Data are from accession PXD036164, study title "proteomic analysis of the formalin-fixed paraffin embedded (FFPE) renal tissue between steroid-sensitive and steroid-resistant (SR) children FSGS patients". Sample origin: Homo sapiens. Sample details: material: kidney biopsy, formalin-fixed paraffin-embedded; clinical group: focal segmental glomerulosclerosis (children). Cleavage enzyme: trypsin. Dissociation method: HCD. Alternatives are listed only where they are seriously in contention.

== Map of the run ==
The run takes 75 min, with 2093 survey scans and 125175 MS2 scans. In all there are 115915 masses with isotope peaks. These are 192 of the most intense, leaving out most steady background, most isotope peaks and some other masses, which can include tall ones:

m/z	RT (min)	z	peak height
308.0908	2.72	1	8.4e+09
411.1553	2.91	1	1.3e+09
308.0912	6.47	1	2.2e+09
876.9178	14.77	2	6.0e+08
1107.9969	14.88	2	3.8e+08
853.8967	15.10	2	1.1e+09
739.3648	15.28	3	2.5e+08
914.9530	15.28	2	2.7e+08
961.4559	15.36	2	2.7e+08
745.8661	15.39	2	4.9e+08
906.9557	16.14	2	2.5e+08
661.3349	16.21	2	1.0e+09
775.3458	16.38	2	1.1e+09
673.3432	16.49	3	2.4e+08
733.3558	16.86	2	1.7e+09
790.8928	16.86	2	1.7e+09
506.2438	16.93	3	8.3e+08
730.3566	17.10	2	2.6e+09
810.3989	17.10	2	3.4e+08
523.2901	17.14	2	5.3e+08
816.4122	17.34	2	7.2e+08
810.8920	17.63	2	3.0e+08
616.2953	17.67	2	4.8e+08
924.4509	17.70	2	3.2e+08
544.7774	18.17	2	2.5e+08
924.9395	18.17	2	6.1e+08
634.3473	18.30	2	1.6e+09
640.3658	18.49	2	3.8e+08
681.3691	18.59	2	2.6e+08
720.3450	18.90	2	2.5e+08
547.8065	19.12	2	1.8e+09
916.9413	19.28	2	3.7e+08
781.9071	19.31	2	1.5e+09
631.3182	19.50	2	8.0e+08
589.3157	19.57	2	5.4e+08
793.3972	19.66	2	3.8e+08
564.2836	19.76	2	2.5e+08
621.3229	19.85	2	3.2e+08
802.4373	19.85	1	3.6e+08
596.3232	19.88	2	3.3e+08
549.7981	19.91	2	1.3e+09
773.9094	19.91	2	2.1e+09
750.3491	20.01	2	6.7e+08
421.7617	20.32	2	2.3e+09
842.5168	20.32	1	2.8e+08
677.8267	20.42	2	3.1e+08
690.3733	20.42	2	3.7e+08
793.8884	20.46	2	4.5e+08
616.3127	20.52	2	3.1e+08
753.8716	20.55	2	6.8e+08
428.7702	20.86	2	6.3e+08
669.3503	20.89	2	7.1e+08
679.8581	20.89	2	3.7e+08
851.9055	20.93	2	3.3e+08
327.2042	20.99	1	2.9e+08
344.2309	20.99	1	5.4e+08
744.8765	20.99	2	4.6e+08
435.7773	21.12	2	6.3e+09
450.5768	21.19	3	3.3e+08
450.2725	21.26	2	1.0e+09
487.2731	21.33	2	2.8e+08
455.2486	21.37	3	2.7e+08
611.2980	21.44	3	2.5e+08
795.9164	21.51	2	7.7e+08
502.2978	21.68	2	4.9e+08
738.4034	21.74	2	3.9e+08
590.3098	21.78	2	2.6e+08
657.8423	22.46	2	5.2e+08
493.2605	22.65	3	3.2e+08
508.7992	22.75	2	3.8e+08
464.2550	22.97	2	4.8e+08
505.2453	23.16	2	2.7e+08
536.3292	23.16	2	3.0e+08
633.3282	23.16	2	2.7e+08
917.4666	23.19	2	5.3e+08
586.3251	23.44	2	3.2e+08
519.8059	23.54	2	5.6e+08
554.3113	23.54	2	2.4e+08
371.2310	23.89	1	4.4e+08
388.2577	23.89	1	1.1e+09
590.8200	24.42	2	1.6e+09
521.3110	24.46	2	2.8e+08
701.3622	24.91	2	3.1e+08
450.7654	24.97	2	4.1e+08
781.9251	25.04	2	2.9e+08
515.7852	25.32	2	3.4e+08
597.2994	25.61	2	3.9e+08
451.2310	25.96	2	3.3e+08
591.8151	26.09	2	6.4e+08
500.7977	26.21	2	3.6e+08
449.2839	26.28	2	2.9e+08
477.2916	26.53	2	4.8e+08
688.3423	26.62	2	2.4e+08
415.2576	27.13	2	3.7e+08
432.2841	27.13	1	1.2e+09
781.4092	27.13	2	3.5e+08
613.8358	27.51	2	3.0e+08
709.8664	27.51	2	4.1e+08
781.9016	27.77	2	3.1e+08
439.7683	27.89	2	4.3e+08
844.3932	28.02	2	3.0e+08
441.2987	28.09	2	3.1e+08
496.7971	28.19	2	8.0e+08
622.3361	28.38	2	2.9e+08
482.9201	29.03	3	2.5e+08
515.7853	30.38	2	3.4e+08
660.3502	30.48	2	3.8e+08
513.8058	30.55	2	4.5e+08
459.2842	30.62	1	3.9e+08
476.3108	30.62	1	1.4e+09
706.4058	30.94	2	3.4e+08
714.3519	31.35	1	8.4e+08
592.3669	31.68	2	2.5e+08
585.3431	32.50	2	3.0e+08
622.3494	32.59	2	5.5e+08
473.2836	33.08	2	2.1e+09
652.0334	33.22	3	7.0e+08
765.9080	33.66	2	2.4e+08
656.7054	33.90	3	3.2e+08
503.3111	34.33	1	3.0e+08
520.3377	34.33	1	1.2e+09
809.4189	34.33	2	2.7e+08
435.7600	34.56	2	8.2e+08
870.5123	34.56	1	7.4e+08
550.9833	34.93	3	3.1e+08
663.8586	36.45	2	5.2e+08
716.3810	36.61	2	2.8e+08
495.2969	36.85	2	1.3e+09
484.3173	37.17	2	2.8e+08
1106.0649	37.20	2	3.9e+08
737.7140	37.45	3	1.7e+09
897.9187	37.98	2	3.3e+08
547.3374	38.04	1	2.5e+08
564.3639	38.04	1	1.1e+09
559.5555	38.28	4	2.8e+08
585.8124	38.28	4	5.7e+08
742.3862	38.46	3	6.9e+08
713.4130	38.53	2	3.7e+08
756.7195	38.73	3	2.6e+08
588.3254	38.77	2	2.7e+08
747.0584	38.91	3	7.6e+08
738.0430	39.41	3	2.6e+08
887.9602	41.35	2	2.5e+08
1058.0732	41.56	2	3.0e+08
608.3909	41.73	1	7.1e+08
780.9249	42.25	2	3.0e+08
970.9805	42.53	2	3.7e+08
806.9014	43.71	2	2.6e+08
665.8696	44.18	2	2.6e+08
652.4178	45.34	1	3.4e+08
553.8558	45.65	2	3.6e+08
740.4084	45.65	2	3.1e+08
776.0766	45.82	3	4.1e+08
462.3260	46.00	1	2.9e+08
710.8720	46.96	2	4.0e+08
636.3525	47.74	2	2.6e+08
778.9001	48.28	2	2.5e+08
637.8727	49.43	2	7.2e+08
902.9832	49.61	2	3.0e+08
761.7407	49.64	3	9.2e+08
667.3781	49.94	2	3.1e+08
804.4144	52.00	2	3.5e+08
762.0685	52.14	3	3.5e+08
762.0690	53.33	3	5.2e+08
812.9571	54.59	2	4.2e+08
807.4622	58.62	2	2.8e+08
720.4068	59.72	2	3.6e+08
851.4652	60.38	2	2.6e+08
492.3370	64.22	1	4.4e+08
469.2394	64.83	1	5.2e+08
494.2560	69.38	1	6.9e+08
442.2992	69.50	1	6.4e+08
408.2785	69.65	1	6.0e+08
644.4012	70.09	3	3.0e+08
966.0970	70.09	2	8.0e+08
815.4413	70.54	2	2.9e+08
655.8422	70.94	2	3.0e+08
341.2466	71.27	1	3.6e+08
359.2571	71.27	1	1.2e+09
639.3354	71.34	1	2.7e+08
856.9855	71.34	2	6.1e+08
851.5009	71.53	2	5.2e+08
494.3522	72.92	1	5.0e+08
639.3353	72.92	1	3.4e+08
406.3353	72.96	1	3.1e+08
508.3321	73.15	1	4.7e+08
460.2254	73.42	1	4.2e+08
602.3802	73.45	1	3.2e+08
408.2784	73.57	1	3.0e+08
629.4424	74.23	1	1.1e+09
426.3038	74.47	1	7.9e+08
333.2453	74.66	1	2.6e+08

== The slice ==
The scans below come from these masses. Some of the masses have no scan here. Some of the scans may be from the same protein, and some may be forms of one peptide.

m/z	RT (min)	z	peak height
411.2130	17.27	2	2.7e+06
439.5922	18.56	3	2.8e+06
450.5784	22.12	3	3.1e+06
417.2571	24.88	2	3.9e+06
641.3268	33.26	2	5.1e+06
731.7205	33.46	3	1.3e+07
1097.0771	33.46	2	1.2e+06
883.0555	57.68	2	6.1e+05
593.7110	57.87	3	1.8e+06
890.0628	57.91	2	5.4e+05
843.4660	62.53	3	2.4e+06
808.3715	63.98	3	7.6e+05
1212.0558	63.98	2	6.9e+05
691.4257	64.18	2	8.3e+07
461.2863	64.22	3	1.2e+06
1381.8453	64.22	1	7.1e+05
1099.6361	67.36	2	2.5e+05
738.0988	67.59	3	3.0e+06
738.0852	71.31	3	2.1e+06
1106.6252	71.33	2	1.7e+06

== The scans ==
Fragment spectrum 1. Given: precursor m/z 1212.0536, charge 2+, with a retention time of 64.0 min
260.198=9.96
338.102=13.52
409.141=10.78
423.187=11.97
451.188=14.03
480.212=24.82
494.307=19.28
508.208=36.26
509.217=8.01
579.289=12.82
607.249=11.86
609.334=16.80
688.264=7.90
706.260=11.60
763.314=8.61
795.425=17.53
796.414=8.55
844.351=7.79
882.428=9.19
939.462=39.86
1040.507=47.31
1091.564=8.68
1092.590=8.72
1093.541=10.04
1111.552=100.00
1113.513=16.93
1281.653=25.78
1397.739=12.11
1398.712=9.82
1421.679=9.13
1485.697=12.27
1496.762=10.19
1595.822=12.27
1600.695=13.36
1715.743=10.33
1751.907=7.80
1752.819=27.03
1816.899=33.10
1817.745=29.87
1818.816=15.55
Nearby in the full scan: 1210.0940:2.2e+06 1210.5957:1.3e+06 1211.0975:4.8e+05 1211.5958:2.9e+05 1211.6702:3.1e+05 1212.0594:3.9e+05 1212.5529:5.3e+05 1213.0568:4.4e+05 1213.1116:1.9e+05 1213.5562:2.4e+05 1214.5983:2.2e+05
Peak annotations:
260.198  y2
338.102  b3
409.141  int. SC(triox)LG
451.188  b4
480.212  a5
494.307  y4
508.208  b5
609.334  y5
882.428  y7
939.462  y8
1040.507  y9
1093.541  y10-H2O
1111.552  y10
1281.653  y12
1485.697  y14
1715.743  y16
1752.819  y17-CH4SO
Top hit: VSC(triox)LGVTDDGM(ox)AVATGSWDSFLK (85%)
From: Guanine nucleotide-binding protein G(I)/G(S)/G(T) subunit beta-2 (GNB2, P62879) (or a close relative)

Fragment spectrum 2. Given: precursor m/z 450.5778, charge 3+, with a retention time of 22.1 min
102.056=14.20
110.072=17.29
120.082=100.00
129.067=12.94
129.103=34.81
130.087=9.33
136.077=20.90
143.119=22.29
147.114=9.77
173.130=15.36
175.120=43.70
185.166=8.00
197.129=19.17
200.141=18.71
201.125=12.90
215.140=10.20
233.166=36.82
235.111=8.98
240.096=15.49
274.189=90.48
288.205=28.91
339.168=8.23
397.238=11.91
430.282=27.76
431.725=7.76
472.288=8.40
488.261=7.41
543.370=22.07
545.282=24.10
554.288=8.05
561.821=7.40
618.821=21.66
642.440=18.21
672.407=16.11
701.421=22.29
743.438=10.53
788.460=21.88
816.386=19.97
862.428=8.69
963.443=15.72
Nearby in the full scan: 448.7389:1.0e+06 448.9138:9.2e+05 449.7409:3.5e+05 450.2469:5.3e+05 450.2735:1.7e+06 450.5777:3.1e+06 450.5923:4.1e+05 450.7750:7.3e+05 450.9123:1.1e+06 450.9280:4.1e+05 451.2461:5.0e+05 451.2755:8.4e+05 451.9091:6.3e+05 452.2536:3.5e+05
Peak annotations:
102.056  Imm-E
120.082  Imm-F
173.130  int. LS-CO
175.120  y1
201.125  int. LS
233.166  a2
274.189  y2
488.261  y8 2+
545.282  y9 2+
618.821  y10 2+
862.428  y7
Top hit: LFNLSK(me)EDDVR (45%); LFNLSKE(me)DDVR (15%); LFNLSKED(me)DVR (15%); LFNLSKEDD(me)VR (15%)
Localization is not certain.
From: Small ribosomal subunit protein eS6 (RPS6, P62753)

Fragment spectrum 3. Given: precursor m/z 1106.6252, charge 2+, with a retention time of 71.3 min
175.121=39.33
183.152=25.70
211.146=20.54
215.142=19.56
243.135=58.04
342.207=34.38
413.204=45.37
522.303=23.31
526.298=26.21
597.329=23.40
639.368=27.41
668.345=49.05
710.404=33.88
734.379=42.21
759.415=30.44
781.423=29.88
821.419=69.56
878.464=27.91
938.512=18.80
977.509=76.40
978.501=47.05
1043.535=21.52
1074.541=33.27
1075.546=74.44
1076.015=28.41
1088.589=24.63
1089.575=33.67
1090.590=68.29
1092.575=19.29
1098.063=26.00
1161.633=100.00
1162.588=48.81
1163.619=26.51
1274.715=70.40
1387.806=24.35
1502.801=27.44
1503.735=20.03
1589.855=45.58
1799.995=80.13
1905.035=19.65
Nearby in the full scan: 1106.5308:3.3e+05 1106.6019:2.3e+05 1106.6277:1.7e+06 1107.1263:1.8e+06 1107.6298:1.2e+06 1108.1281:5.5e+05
Peak annotations:
175.121  y1
211.146  int. PI
215.142  a2
243.135  b2
342.207  b3
413.204  int. PISD
522.303  y4
710.404  b7
734.379  y6
821.419  y7
938.512  b9
977.509  y8
1090.590  y9
1161.633  y10
1274.715  y11
1387.806  y12
1502.801  y13
1589.855  y14
1799.995  y16
Top hit: LEVAPISDIIAIK(fo)SPDTFVR (90%)
From: Electron transfer flavoprotein subunit alpha, mitochondrial (ETFA, P13804)

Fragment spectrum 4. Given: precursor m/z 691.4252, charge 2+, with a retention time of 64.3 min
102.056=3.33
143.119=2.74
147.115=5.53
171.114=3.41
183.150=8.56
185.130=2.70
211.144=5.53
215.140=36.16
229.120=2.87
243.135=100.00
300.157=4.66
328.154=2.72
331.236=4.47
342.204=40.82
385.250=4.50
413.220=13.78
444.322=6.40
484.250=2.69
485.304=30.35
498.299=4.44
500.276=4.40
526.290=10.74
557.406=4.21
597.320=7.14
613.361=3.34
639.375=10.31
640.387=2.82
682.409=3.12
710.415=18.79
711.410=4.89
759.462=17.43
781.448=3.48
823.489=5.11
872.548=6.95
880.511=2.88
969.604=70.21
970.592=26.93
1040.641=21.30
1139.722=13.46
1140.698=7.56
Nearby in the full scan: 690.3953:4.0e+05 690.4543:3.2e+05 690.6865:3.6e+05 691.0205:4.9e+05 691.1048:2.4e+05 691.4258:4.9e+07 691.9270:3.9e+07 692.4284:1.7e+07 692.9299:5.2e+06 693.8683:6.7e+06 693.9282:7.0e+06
Against scan 3, the neutral mass is about 830.40 Da lighter. Shared peaks include scan 3's b2, b3 and b7. Shifted by that mass: that scan's y8 to 147.115 (y1 here), y10 to 331.236 (y3 here), y11 to 444.322 (y4 here), y12 to 557.406 (y5 here), y14 to 759.462 (y7 here).
Peak annotations:
102.056  Imm-E
143.119  int. VA-CO
147.115  y1
171.114  int. VA
183.150  int. PI-CO
185.130  int. IA
211.144  int. PI
215.140  a2
229.120  int. EV
243.135  b2
300.157  int. EVA
331.236  y3
342.204  b3
444.322  y4
485.304  y9 2+
526.290  int. PISDI
557.406  y5
639.375  int. PISDII
682.409  p-H2O 2+
710.415  b7
759.462  y7
872.548  y8
969.604  y9
1040.641  y10
1139.722  y11
Top hit: LEVAPISDIIAIK (99%)
From: Electron transfer flavoprotein subunit alpha, mitochondrial (ETFA, P13804)

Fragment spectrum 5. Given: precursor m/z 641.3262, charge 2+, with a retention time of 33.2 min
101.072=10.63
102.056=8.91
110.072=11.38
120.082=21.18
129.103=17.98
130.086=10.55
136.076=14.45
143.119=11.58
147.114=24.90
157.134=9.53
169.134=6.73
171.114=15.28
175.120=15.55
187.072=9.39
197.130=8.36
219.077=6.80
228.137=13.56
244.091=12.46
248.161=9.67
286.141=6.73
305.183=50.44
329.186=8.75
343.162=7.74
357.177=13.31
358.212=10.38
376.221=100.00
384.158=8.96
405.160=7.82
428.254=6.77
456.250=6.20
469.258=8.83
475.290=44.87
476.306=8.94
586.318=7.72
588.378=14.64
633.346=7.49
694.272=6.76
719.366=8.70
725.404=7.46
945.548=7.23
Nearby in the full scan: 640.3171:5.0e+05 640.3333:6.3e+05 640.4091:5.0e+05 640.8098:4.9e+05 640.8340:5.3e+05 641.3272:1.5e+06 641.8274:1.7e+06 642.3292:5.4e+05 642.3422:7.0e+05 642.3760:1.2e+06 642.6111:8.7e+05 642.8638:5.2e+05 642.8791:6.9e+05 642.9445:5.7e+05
Peak annotations:
102.056  Imm-E
129.103  y1-H2O
130.086  y1-NH3
143.119  a2
147.114  y1
171.114  b2
187.072  int. GE
228.137  b3
248.161  y2
286.141  int. GEV
305.183  y3
329.186  a4
343.162  int. GGEV
357.177  b4
358.212  y4-H2O
376.221  y4
428.254  a5
456.250  b5
475.290  y5
588.378  y6
694.272  b7
Top hit: LGGEVSC(triox)LVAGTK (85%)
From: Electron transfer flavoprotein subunit alpha, mitochondrial (ETFA, P13804)

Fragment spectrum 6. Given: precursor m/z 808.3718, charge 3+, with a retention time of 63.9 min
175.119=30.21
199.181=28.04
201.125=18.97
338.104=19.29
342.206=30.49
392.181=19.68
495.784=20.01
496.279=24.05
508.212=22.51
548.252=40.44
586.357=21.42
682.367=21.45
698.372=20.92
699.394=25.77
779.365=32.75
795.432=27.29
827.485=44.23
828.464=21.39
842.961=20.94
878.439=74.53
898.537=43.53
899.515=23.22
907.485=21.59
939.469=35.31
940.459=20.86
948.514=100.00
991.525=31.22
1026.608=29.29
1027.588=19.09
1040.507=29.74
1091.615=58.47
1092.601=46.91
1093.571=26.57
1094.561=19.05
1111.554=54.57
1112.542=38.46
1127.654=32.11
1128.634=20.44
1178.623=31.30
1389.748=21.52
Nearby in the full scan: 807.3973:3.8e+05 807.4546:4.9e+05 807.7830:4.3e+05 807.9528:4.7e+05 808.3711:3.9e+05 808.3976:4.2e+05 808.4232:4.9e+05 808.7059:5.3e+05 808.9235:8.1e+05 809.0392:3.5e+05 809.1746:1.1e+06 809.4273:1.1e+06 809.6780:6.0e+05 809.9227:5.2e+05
Peak annotations:
338.104  b3
508.212  b5
939.469  y8
1040.507  y9
1111.554  y10
Top hit: VSC(triox)LGVTDDGM(ox)AVATGSWDSFLK (40%)
From: Guanine nucleotide-binding protein G(I)/G(S)/G(T) subunit beta-2 (GNB2, P62879) (or a close relative), if the peptide is right

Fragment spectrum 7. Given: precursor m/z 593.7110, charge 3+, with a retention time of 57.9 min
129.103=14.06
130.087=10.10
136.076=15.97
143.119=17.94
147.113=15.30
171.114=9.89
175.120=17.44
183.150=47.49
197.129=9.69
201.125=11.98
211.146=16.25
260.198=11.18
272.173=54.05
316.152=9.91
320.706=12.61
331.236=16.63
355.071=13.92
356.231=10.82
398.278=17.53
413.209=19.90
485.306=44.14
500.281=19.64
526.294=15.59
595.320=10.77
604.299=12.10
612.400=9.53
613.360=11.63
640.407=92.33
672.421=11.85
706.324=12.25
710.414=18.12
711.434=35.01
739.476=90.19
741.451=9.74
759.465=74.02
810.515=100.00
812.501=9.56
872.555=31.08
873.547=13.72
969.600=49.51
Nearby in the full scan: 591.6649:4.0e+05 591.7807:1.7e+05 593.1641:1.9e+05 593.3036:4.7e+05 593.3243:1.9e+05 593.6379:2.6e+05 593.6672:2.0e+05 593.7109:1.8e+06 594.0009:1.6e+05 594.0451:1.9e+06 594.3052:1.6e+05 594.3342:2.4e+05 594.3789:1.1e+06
Relative to scan 4, the neutral mass is about 397.28 Da heavier. Shared peaks include that scan's y1, y3, y7, y8, y9 and y9 2+. Moved by the same mass: that scan's b2 to 640.407 (b6 here), b3 to 739.476 (b7 here).
Peak annotations:
129.103  y1-H2O
130.087  y1-NH3
143.119  a2
147.113  y1
171.114  b2
183.150  int. PI-CO
201.125  int. IS
211.146  int. PI
260.198  y2
316.152  int. ISD
320.706  b6 2+
331.236  y3
398.278  b4
485.306  y9 2+
526.294  int. PISDI
640.407  b6
739.476  b7
741.451  y7-H2O
759.465  y7
810.515  b8
872.555  y8
969.600  y9
Top hit: VAAK(me2)LEVAPISDIIAIK (85%)
From: Electron transfer flavoprotein subunit alpha, mitochondrial (ETFA, P13804)

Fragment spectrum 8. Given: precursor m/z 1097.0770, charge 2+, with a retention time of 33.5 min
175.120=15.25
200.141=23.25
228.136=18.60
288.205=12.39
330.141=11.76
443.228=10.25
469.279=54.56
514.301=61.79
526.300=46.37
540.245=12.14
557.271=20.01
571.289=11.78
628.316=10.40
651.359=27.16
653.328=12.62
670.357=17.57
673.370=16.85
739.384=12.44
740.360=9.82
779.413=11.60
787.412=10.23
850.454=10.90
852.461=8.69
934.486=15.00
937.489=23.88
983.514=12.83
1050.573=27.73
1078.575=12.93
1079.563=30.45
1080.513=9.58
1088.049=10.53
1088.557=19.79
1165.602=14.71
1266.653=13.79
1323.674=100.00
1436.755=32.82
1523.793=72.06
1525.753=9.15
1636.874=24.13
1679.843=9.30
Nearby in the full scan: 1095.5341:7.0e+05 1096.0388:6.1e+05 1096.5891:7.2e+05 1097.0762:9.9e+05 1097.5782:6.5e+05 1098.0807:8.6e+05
Peak annotations:
175.120  y1
200.141  a2
228.136  b2
288.205  y2
330.141  int. SNQ
443.228  int. ISNQ
514.301  y4
540.245  b5-NH3
557.271  b5
651.359  y5
653.328  b6-NH3
670.357  b6
739.384  b7-H2O
740.360  b7-NH3
779.413  y6
850.454  y7
852.461  b8-H2O
937.489  y8
983.514  y18 2+
1050.573  y9
1088.557  p-NH3 2+
1165.602  y10
1266.653  y11
1323.674  y12
1436.755  y13
1523.793  y14
1525.753  b15-NH3
1636.874  y15
1679.843  b16
Top hit: NISNQLSIGTDISAQHPELR (99%)
From: Secernin-2 (SCRN2, Q96FV2)

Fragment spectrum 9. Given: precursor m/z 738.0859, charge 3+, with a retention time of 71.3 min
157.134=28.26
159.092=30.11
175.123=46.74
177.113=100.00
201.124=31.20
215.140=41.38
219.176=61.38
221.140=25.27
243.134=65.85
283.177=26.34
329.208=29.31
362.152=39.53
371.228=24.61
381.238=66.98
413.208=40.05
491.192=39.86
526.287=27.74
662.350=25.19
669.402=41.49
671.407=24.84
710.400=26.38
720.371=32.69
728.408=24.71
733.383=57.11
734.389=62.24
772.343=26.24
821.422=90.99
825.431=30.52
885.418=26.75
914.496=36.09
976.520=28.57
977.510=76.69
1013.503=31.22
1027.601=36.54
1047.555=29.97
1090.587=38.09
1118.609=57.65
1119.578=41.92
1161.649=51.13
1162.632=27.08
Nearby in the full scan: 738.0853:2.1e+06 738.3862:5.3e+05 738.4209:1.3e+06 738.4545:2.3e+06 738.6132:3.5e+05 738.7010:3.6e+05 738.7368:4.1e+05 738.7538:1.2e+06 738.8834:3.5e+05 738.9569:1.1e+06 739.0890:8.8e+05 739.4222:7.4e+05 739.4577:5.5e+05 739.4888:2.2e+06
Peak annotations:
215.140  a2
243.134  b2
526.287  int. PISDI
710.400  b7
734.389  y6
821.422  y7
825.431  b8
977.510  y8
1090.587  y9
1161.649  y10
Top hit: LEVAPISDIIAIK(fo)SPDTFVR (40%)
From: Electron transfer flavoprotein subunit alpha, mitochondrial (ETFA, P13804), if the peptide is right

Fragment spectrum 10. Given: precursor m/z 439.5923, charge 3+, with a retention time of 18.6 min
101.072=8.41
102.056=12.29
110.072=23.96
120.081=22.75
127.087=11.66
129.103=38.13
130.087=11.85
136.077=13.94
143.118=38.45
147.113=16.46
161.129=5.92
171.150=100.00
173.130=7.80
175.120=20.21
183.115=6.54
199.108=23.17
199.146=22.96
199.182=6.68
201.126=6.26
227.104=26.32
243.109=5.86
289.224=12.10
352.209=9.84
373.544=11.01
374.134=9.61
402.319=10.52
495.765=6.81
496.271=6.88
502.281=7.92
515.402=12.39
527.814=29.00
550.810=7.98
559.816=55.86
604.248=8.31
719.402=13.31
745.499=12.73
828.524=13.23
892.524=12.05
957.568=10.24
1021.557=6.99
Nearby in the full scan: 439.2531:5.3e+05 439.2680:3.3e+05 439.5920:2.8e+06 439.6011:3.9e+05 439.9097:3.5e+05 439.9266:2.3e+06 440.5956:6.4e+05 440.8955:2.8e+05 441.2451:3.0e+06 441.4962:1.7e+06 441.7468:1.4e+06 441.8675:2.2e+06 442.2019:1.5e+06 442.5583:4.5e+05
Peak annotations:
102.056  Imm-E
129.103  y1-H2O
130.087  y1-NH3
147.113  y1
171.150  a2
199.146  b2
289.224  y2
373.544  y9 3+
502.281  y8-H2O 2+
515.402  y4
527.814  y9-CH4SO 2+
550.810  y9-H2O 2+
559.816  y9 2+
745.499  y6
828.524  y7-CH4SO
892.524  y7
957.568  y8-CH4SO
1021.557  y8
Top hit: VVPEM(ox)TEILK(me)K (90%)
From: Electron transfer flavoprotein subunit alpha, mitochondrial (ETFA, P13804)

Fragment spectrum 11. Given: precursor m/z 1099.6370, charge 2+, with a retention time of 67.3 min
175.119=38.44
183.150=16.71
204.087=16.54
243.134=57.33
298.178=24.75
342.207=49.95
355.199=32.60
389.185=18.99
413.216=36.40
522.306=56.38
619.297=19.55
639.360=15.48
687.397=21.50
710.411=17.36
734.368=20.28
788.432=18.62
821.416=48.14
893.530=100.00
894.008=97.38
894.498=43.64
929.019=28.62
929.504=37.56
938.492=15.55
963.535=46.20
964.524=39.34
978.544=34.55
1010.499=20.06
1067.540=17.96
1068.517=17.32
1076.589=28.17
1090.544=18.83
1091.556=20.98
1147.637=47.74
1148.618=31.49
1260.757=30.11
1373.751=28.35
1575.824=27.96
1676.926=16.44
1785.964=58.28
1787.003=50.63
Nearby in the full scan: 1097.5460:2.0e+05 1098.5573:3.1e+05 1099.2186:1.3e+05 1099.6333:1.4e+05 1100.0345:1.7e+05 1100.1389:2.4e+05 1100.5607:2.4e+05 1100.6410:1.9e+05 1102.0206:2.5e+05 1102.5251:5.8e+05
Compared with scan 3, this peptide measures about 13.98 Da lighter. The peaks in common include scan 3's b2, b3, b7, y1, y4 and y7. Shifted by that mass: that scan's y8 to 963.535, y9 to 1076.589, y10 to 1147.637.
Peak annotations:
175.119  y1
243.134  b2
298.178  int. PIS
342.207  b3
522.306  y4
710.411  b7
788.432  y14 2+
821.416  y7
929.019  y17 2+
963.535  y8
978.544  y18 2+
1076.589  y9
1147.637  y10
1676.926  b16
Top hit: LEVAPISDIIAIK(me)SPDTFVR (90%)
From: Electron transfer flavoprotein subunit alpha, mitochondrial (ETFA, P13804)

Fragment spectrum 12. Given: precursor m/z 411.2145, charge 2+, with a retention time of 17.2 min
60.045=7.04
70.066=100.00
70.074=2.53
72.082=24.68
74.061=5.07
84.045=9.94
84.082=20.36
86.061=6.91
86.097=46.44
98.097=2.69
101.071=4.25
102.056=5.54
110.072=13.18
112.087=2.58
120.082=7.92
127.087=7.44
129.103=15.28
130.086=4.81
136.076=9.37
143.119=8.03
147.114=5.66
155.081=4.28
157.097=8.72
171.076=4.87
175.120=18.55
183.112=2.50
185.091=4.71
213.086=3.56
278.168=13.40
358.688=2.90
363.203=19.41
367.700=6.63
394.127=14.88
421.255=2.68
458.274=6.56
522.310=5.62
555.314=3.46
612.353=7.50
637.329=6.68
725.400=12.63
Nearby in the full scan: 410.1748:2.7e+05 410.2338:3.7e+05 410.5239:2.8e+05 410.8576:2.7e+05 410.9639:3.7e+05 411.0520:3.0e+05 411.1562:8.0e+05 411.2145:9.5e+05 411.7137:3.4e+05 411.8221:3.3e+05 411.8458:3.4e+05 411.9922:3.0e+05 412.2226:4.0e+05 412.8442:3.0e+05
Peak annotations:
60.045  a1
70.066  Imm-P
72.082  Imm-V
74.061  Imm-T
112.087  Imm-R-NH3
120.082  Imm-F
157.097  a2
175.120  y1
185.091  b2
213.086  int. PD
358.688  y6-H2O 2+
367.700  y6 2+
421.255  y3
522.310  y4
637.329  y5
Top hit: SPDTFVR (99%)
From: Electron transfer flavoprotein subunit alpha, mitochondrial (ETFA, P13804)

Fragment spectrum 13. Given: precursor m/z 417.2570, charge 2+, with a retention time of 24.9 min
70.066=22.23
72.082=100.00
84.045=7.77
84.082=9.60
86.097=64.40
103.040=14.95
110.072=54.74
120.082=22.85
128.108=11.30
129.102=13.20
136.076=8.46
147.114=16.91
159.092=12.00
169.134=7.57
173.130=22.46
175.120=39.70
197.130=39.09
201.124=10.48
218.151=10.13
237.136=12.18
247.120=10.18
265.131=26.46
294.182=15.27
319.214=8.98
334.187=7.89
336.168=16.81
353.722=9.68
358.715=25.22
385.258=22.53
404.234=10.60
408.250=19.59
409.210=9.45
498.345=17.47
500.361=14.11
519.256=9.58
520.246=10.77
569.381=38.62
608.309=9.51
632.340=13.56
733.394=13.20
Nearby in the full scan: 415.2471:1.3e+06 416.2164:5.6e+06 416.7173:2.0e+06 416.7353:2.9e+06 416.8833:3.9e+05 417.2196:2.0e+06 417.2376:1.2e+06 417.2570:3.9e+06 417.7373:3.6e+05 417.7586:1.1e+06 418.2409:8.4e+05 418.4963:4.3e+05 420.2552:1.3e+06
Peak annotations:
70.066  Imm-P
72.082  Imm-V
86.097  Imm-L/I
110.072  Imm-H
175.120  y1
237.136  a2
247.120  b2-H2O
265.131  b2
336.168  b3
353.722  y6 2+
385.258  y3
408.250  p-H2O 2+
498.345  y4
569.381  y5
Top hit: (fo)-VHAIPLR (85%)
From: Guanine nucleotide-binding protein G(I)/G(S)/G(T) subunit beta-2 (GNB2, P62879) (or a close relative)

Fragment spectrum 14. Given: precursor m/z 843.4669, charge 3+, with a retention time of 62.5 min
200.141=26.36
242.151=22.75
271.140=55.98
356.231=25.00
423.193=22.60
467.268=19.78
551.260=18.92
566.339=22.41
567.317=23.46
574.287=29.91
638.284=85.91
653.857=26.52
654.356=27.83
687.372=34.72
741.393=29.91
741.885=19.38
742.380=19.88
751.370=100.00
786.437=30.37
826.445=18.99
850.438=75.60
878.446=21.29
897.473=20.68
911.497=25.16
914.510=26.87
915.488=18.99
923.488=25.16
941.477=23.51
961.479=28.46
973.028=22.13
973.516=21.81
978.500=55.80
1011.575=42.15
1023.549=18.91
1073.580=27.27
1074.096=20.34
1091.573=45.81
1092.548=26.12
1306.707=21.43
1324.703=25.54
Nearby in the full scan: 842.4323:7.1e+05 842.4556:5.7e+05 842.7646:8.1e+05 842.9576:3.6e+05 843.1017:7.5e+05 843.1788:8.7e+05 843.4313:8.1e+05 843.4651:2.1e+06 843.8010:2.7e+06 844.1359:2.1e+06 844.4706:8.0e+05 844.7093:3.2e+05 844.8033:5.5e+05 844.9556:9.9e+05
Peak annotations:
200.141  int. GK(me)
242.151  int. LQ
271.140  b3
423.193  y3
467.268  b5-H2O
551.260  y4
566.339  b6-H2O
567.317  b6-NH3
574.287  y5-CH4SO
638.284  y5
653.857  b13-H2O 2+
654.356  b13-NH3 2+
687.372  y6-CH4SO
751.370  y6
786.437  y7-CH4SO
850.438  y7
923.488  y16 2+
961.479  y8-NH3
973.028  y17 2+
978.500  y8
1011.575  b10
1073.580  y9-H2O
1091.573  y9
1306.707  b13-H2O
1324.703  b13
Top hit: VGNLTVVGK(me)EPESILQVLSQM(ox)EK (60%); VGNLTVVGKE(me)PESILQVLSQM(ox)EK (20%)
Localization is not certain.
From: Aspartate aminotransferase, cytoplasmic (GOT1, P17174)

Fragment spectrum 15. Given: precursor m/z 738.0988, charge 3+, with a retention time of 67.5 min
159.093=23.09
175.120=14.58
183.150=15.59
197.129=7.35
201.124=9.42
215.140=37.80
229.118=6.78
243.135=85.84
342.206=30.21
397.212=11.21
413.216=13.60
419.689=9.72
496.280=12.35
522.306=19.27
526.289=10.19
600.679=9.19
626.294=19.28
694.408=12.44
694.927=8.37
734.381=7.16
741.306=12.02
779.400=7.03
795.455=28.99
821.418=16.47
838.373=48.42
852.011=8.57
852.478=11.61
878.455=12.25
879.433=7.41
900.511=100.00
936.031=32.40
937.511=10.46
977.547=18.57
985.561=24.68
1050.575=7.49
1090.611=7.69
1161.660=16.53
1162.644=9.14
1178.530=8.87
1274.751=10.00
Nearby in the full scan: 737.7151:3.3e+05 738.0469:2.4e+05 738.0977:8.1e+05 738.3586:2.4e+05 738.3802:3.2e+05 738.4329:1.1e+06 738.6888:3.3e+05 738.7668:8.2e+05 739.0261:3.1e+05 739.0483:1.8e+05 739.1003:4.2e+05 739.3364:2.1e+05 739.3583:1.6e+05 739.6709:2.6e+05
The same neutral mass as scan 3, in a different charge state, but 4 min earlier. A modification may sit on another residue here, which would move the fragments between the two sites. The peaks in common include scan 3's b2, b3, y1, y4, y6, y7 and y9.
Peak annotations:
175.120  y1
201.124  int. IS
215.140  a2
229.118  int. EV
243.135  b2
342.206  b3
397.212  int. EVAP
522.306  y4
526.289  int. PISDI
694.408  y12 2+
734.381  y6
795.455  y14 2+
821.418  y7
900.511  y16 2+
936.031  y17 2+
977.547  y8
985.561  y18 2+
1090.611  y9
1161.660  y10
1274.751  y11
Top hit: LEVAPISDIIAIK(me2)SPDTFVR (90%)
From: Electron transfer flavoprotein subunit alpha, mitochondrial (ETFA, P13804)

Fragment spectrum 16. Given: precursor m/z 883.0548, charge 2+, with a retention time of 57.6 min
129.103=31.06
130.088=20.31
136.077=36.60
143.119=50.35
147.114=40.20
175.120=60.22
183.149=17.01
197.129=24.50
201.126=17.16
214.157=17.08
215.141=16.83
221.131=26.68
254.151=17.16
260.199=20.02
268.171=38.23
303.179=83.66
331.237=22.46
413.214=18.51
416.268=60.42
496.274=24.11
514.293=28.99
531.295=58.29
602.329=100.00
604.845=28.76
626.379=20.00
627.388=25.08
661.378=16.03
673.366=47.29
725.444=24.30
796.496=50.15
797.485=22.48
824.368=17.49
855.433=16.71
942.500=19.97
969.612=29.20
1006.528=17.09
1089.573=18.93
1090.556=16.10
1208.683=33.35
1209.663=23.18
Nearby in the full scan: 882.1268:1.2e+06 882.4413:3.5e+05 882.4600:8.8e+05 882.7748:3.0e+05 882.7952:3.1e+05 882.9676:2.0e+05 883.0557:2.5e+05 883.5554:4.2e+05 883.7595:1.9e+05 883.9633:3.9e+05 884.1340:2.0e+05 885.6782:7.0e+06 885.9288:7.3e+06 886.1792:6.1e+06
Compared with scan 7, this peptide measures about 14.02 Da lighter. Shared peaks include scan 7's y1, y2, y3 and y9. Moved by the same mass: scan 7's b6 to 626.379, b7 to 725.444, b8 to 796.496.
Peak annotations:
129.103  y1-H2O
130.088  y1-NH3
143.119  a2
147.114  y1
214.157  a3
260.199  y2
331.237  y3
604.845  b12 2+
626.379  b6
661.378  b13 2+
725.444  b7
796.496  b8
969.612  y9
1208.683  b12
Top hit: VAAK(me)LEVAPISDIIAIK (60%); VAAKLE(me)VAPISDIIAIK (20%)
Localization is not certain.
From: Electron transfer flavoprotein subunit alpha, mitochondrial (ETFA, P13804)

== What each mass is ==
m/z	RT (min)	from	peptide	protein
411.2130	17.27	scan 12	SPDTFVR	ETFA
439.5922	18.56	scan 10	VVPEM(ox)TEILK(me)K	ETFA
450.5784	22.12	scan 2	LFNLSK(me)EDDVR (site uncertain)	RPS6
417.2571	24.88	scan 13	(fo)-VHAIPLR	GNB2 (or a close relative)
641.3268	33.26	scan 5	LGGEVSC(triox)LVAGTK	ETFA
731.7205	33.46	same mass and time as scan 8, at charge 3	NISNQLSIGTDISAQHPELR	SCRN2
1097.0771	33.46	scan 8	NISNQLSIGTDISAQHPELR	SCRN2
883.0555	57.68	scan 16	VAAK(me)LEVAPISDIIAIK (site uncertain)	ETFA
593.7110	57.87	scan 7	VAAK(me2)LEVAPISDIIAIK	ETFA
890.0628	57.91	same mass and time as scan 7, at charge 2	VAAK(me2)LEVAPISDIIAIK	ETFA
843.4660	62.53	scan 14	VGNLTVVGK(me)EPESILQVLSQM(ox)EK (site uncertain)	GOT1
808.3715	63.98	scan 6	VSC(triox)LGVTDDGM(ox)AVATGSWDSFLK (only a guess)	GNB2 (or a close relative), if the peptide is right
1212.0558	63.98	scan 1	VSC(triox)LGVTDDGM(ox)AVATGSWDSFLK	GNB2 (or a close relative)
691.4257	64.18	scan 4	LEVAPISDIIAIK	ETFA
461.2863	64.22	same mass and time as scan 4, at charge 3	LEVAPISDIIAIK	ETFA
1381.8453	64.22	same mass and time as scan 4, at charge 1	LEVAPISDIIAIK	ETFA
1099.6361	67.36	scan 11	LEVAPISDIIAIK(me)SPDTFVR	ETFA
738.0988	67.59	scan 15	LEVAPISDIIAIK(me2)SPDTFVR	ETFA
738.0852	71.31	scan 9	LEVAPISDIIAIK(fo)SPDTFVR (only a guess)	ETFA, if the peptide is right
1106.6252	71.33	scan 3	LEVAPISDIIAIK(fo)SPDTFVR	ETFA

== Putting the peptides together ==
- Scans 1 and 13: 2 peptides of Guanine nucleotide-binding protein G(I)/G(S)/G(T) subunit beta-2 (GNB2, P62879). These scans cover residues 90-96 and 315-337 of its 340 residues. Each could also come from a close relative. Scan 6 may belong here too.
- Scans 3, 4, 5, 7, 10, 11, 12, 15 and 16: 6 peptides of Electron transfer flavoprotein subunit alpha, mitochondrial (ETFA, P13804). These scans cover residues 47-59, 123-146 and 322-332 of its 333 residues. Scan 9 may belong here too.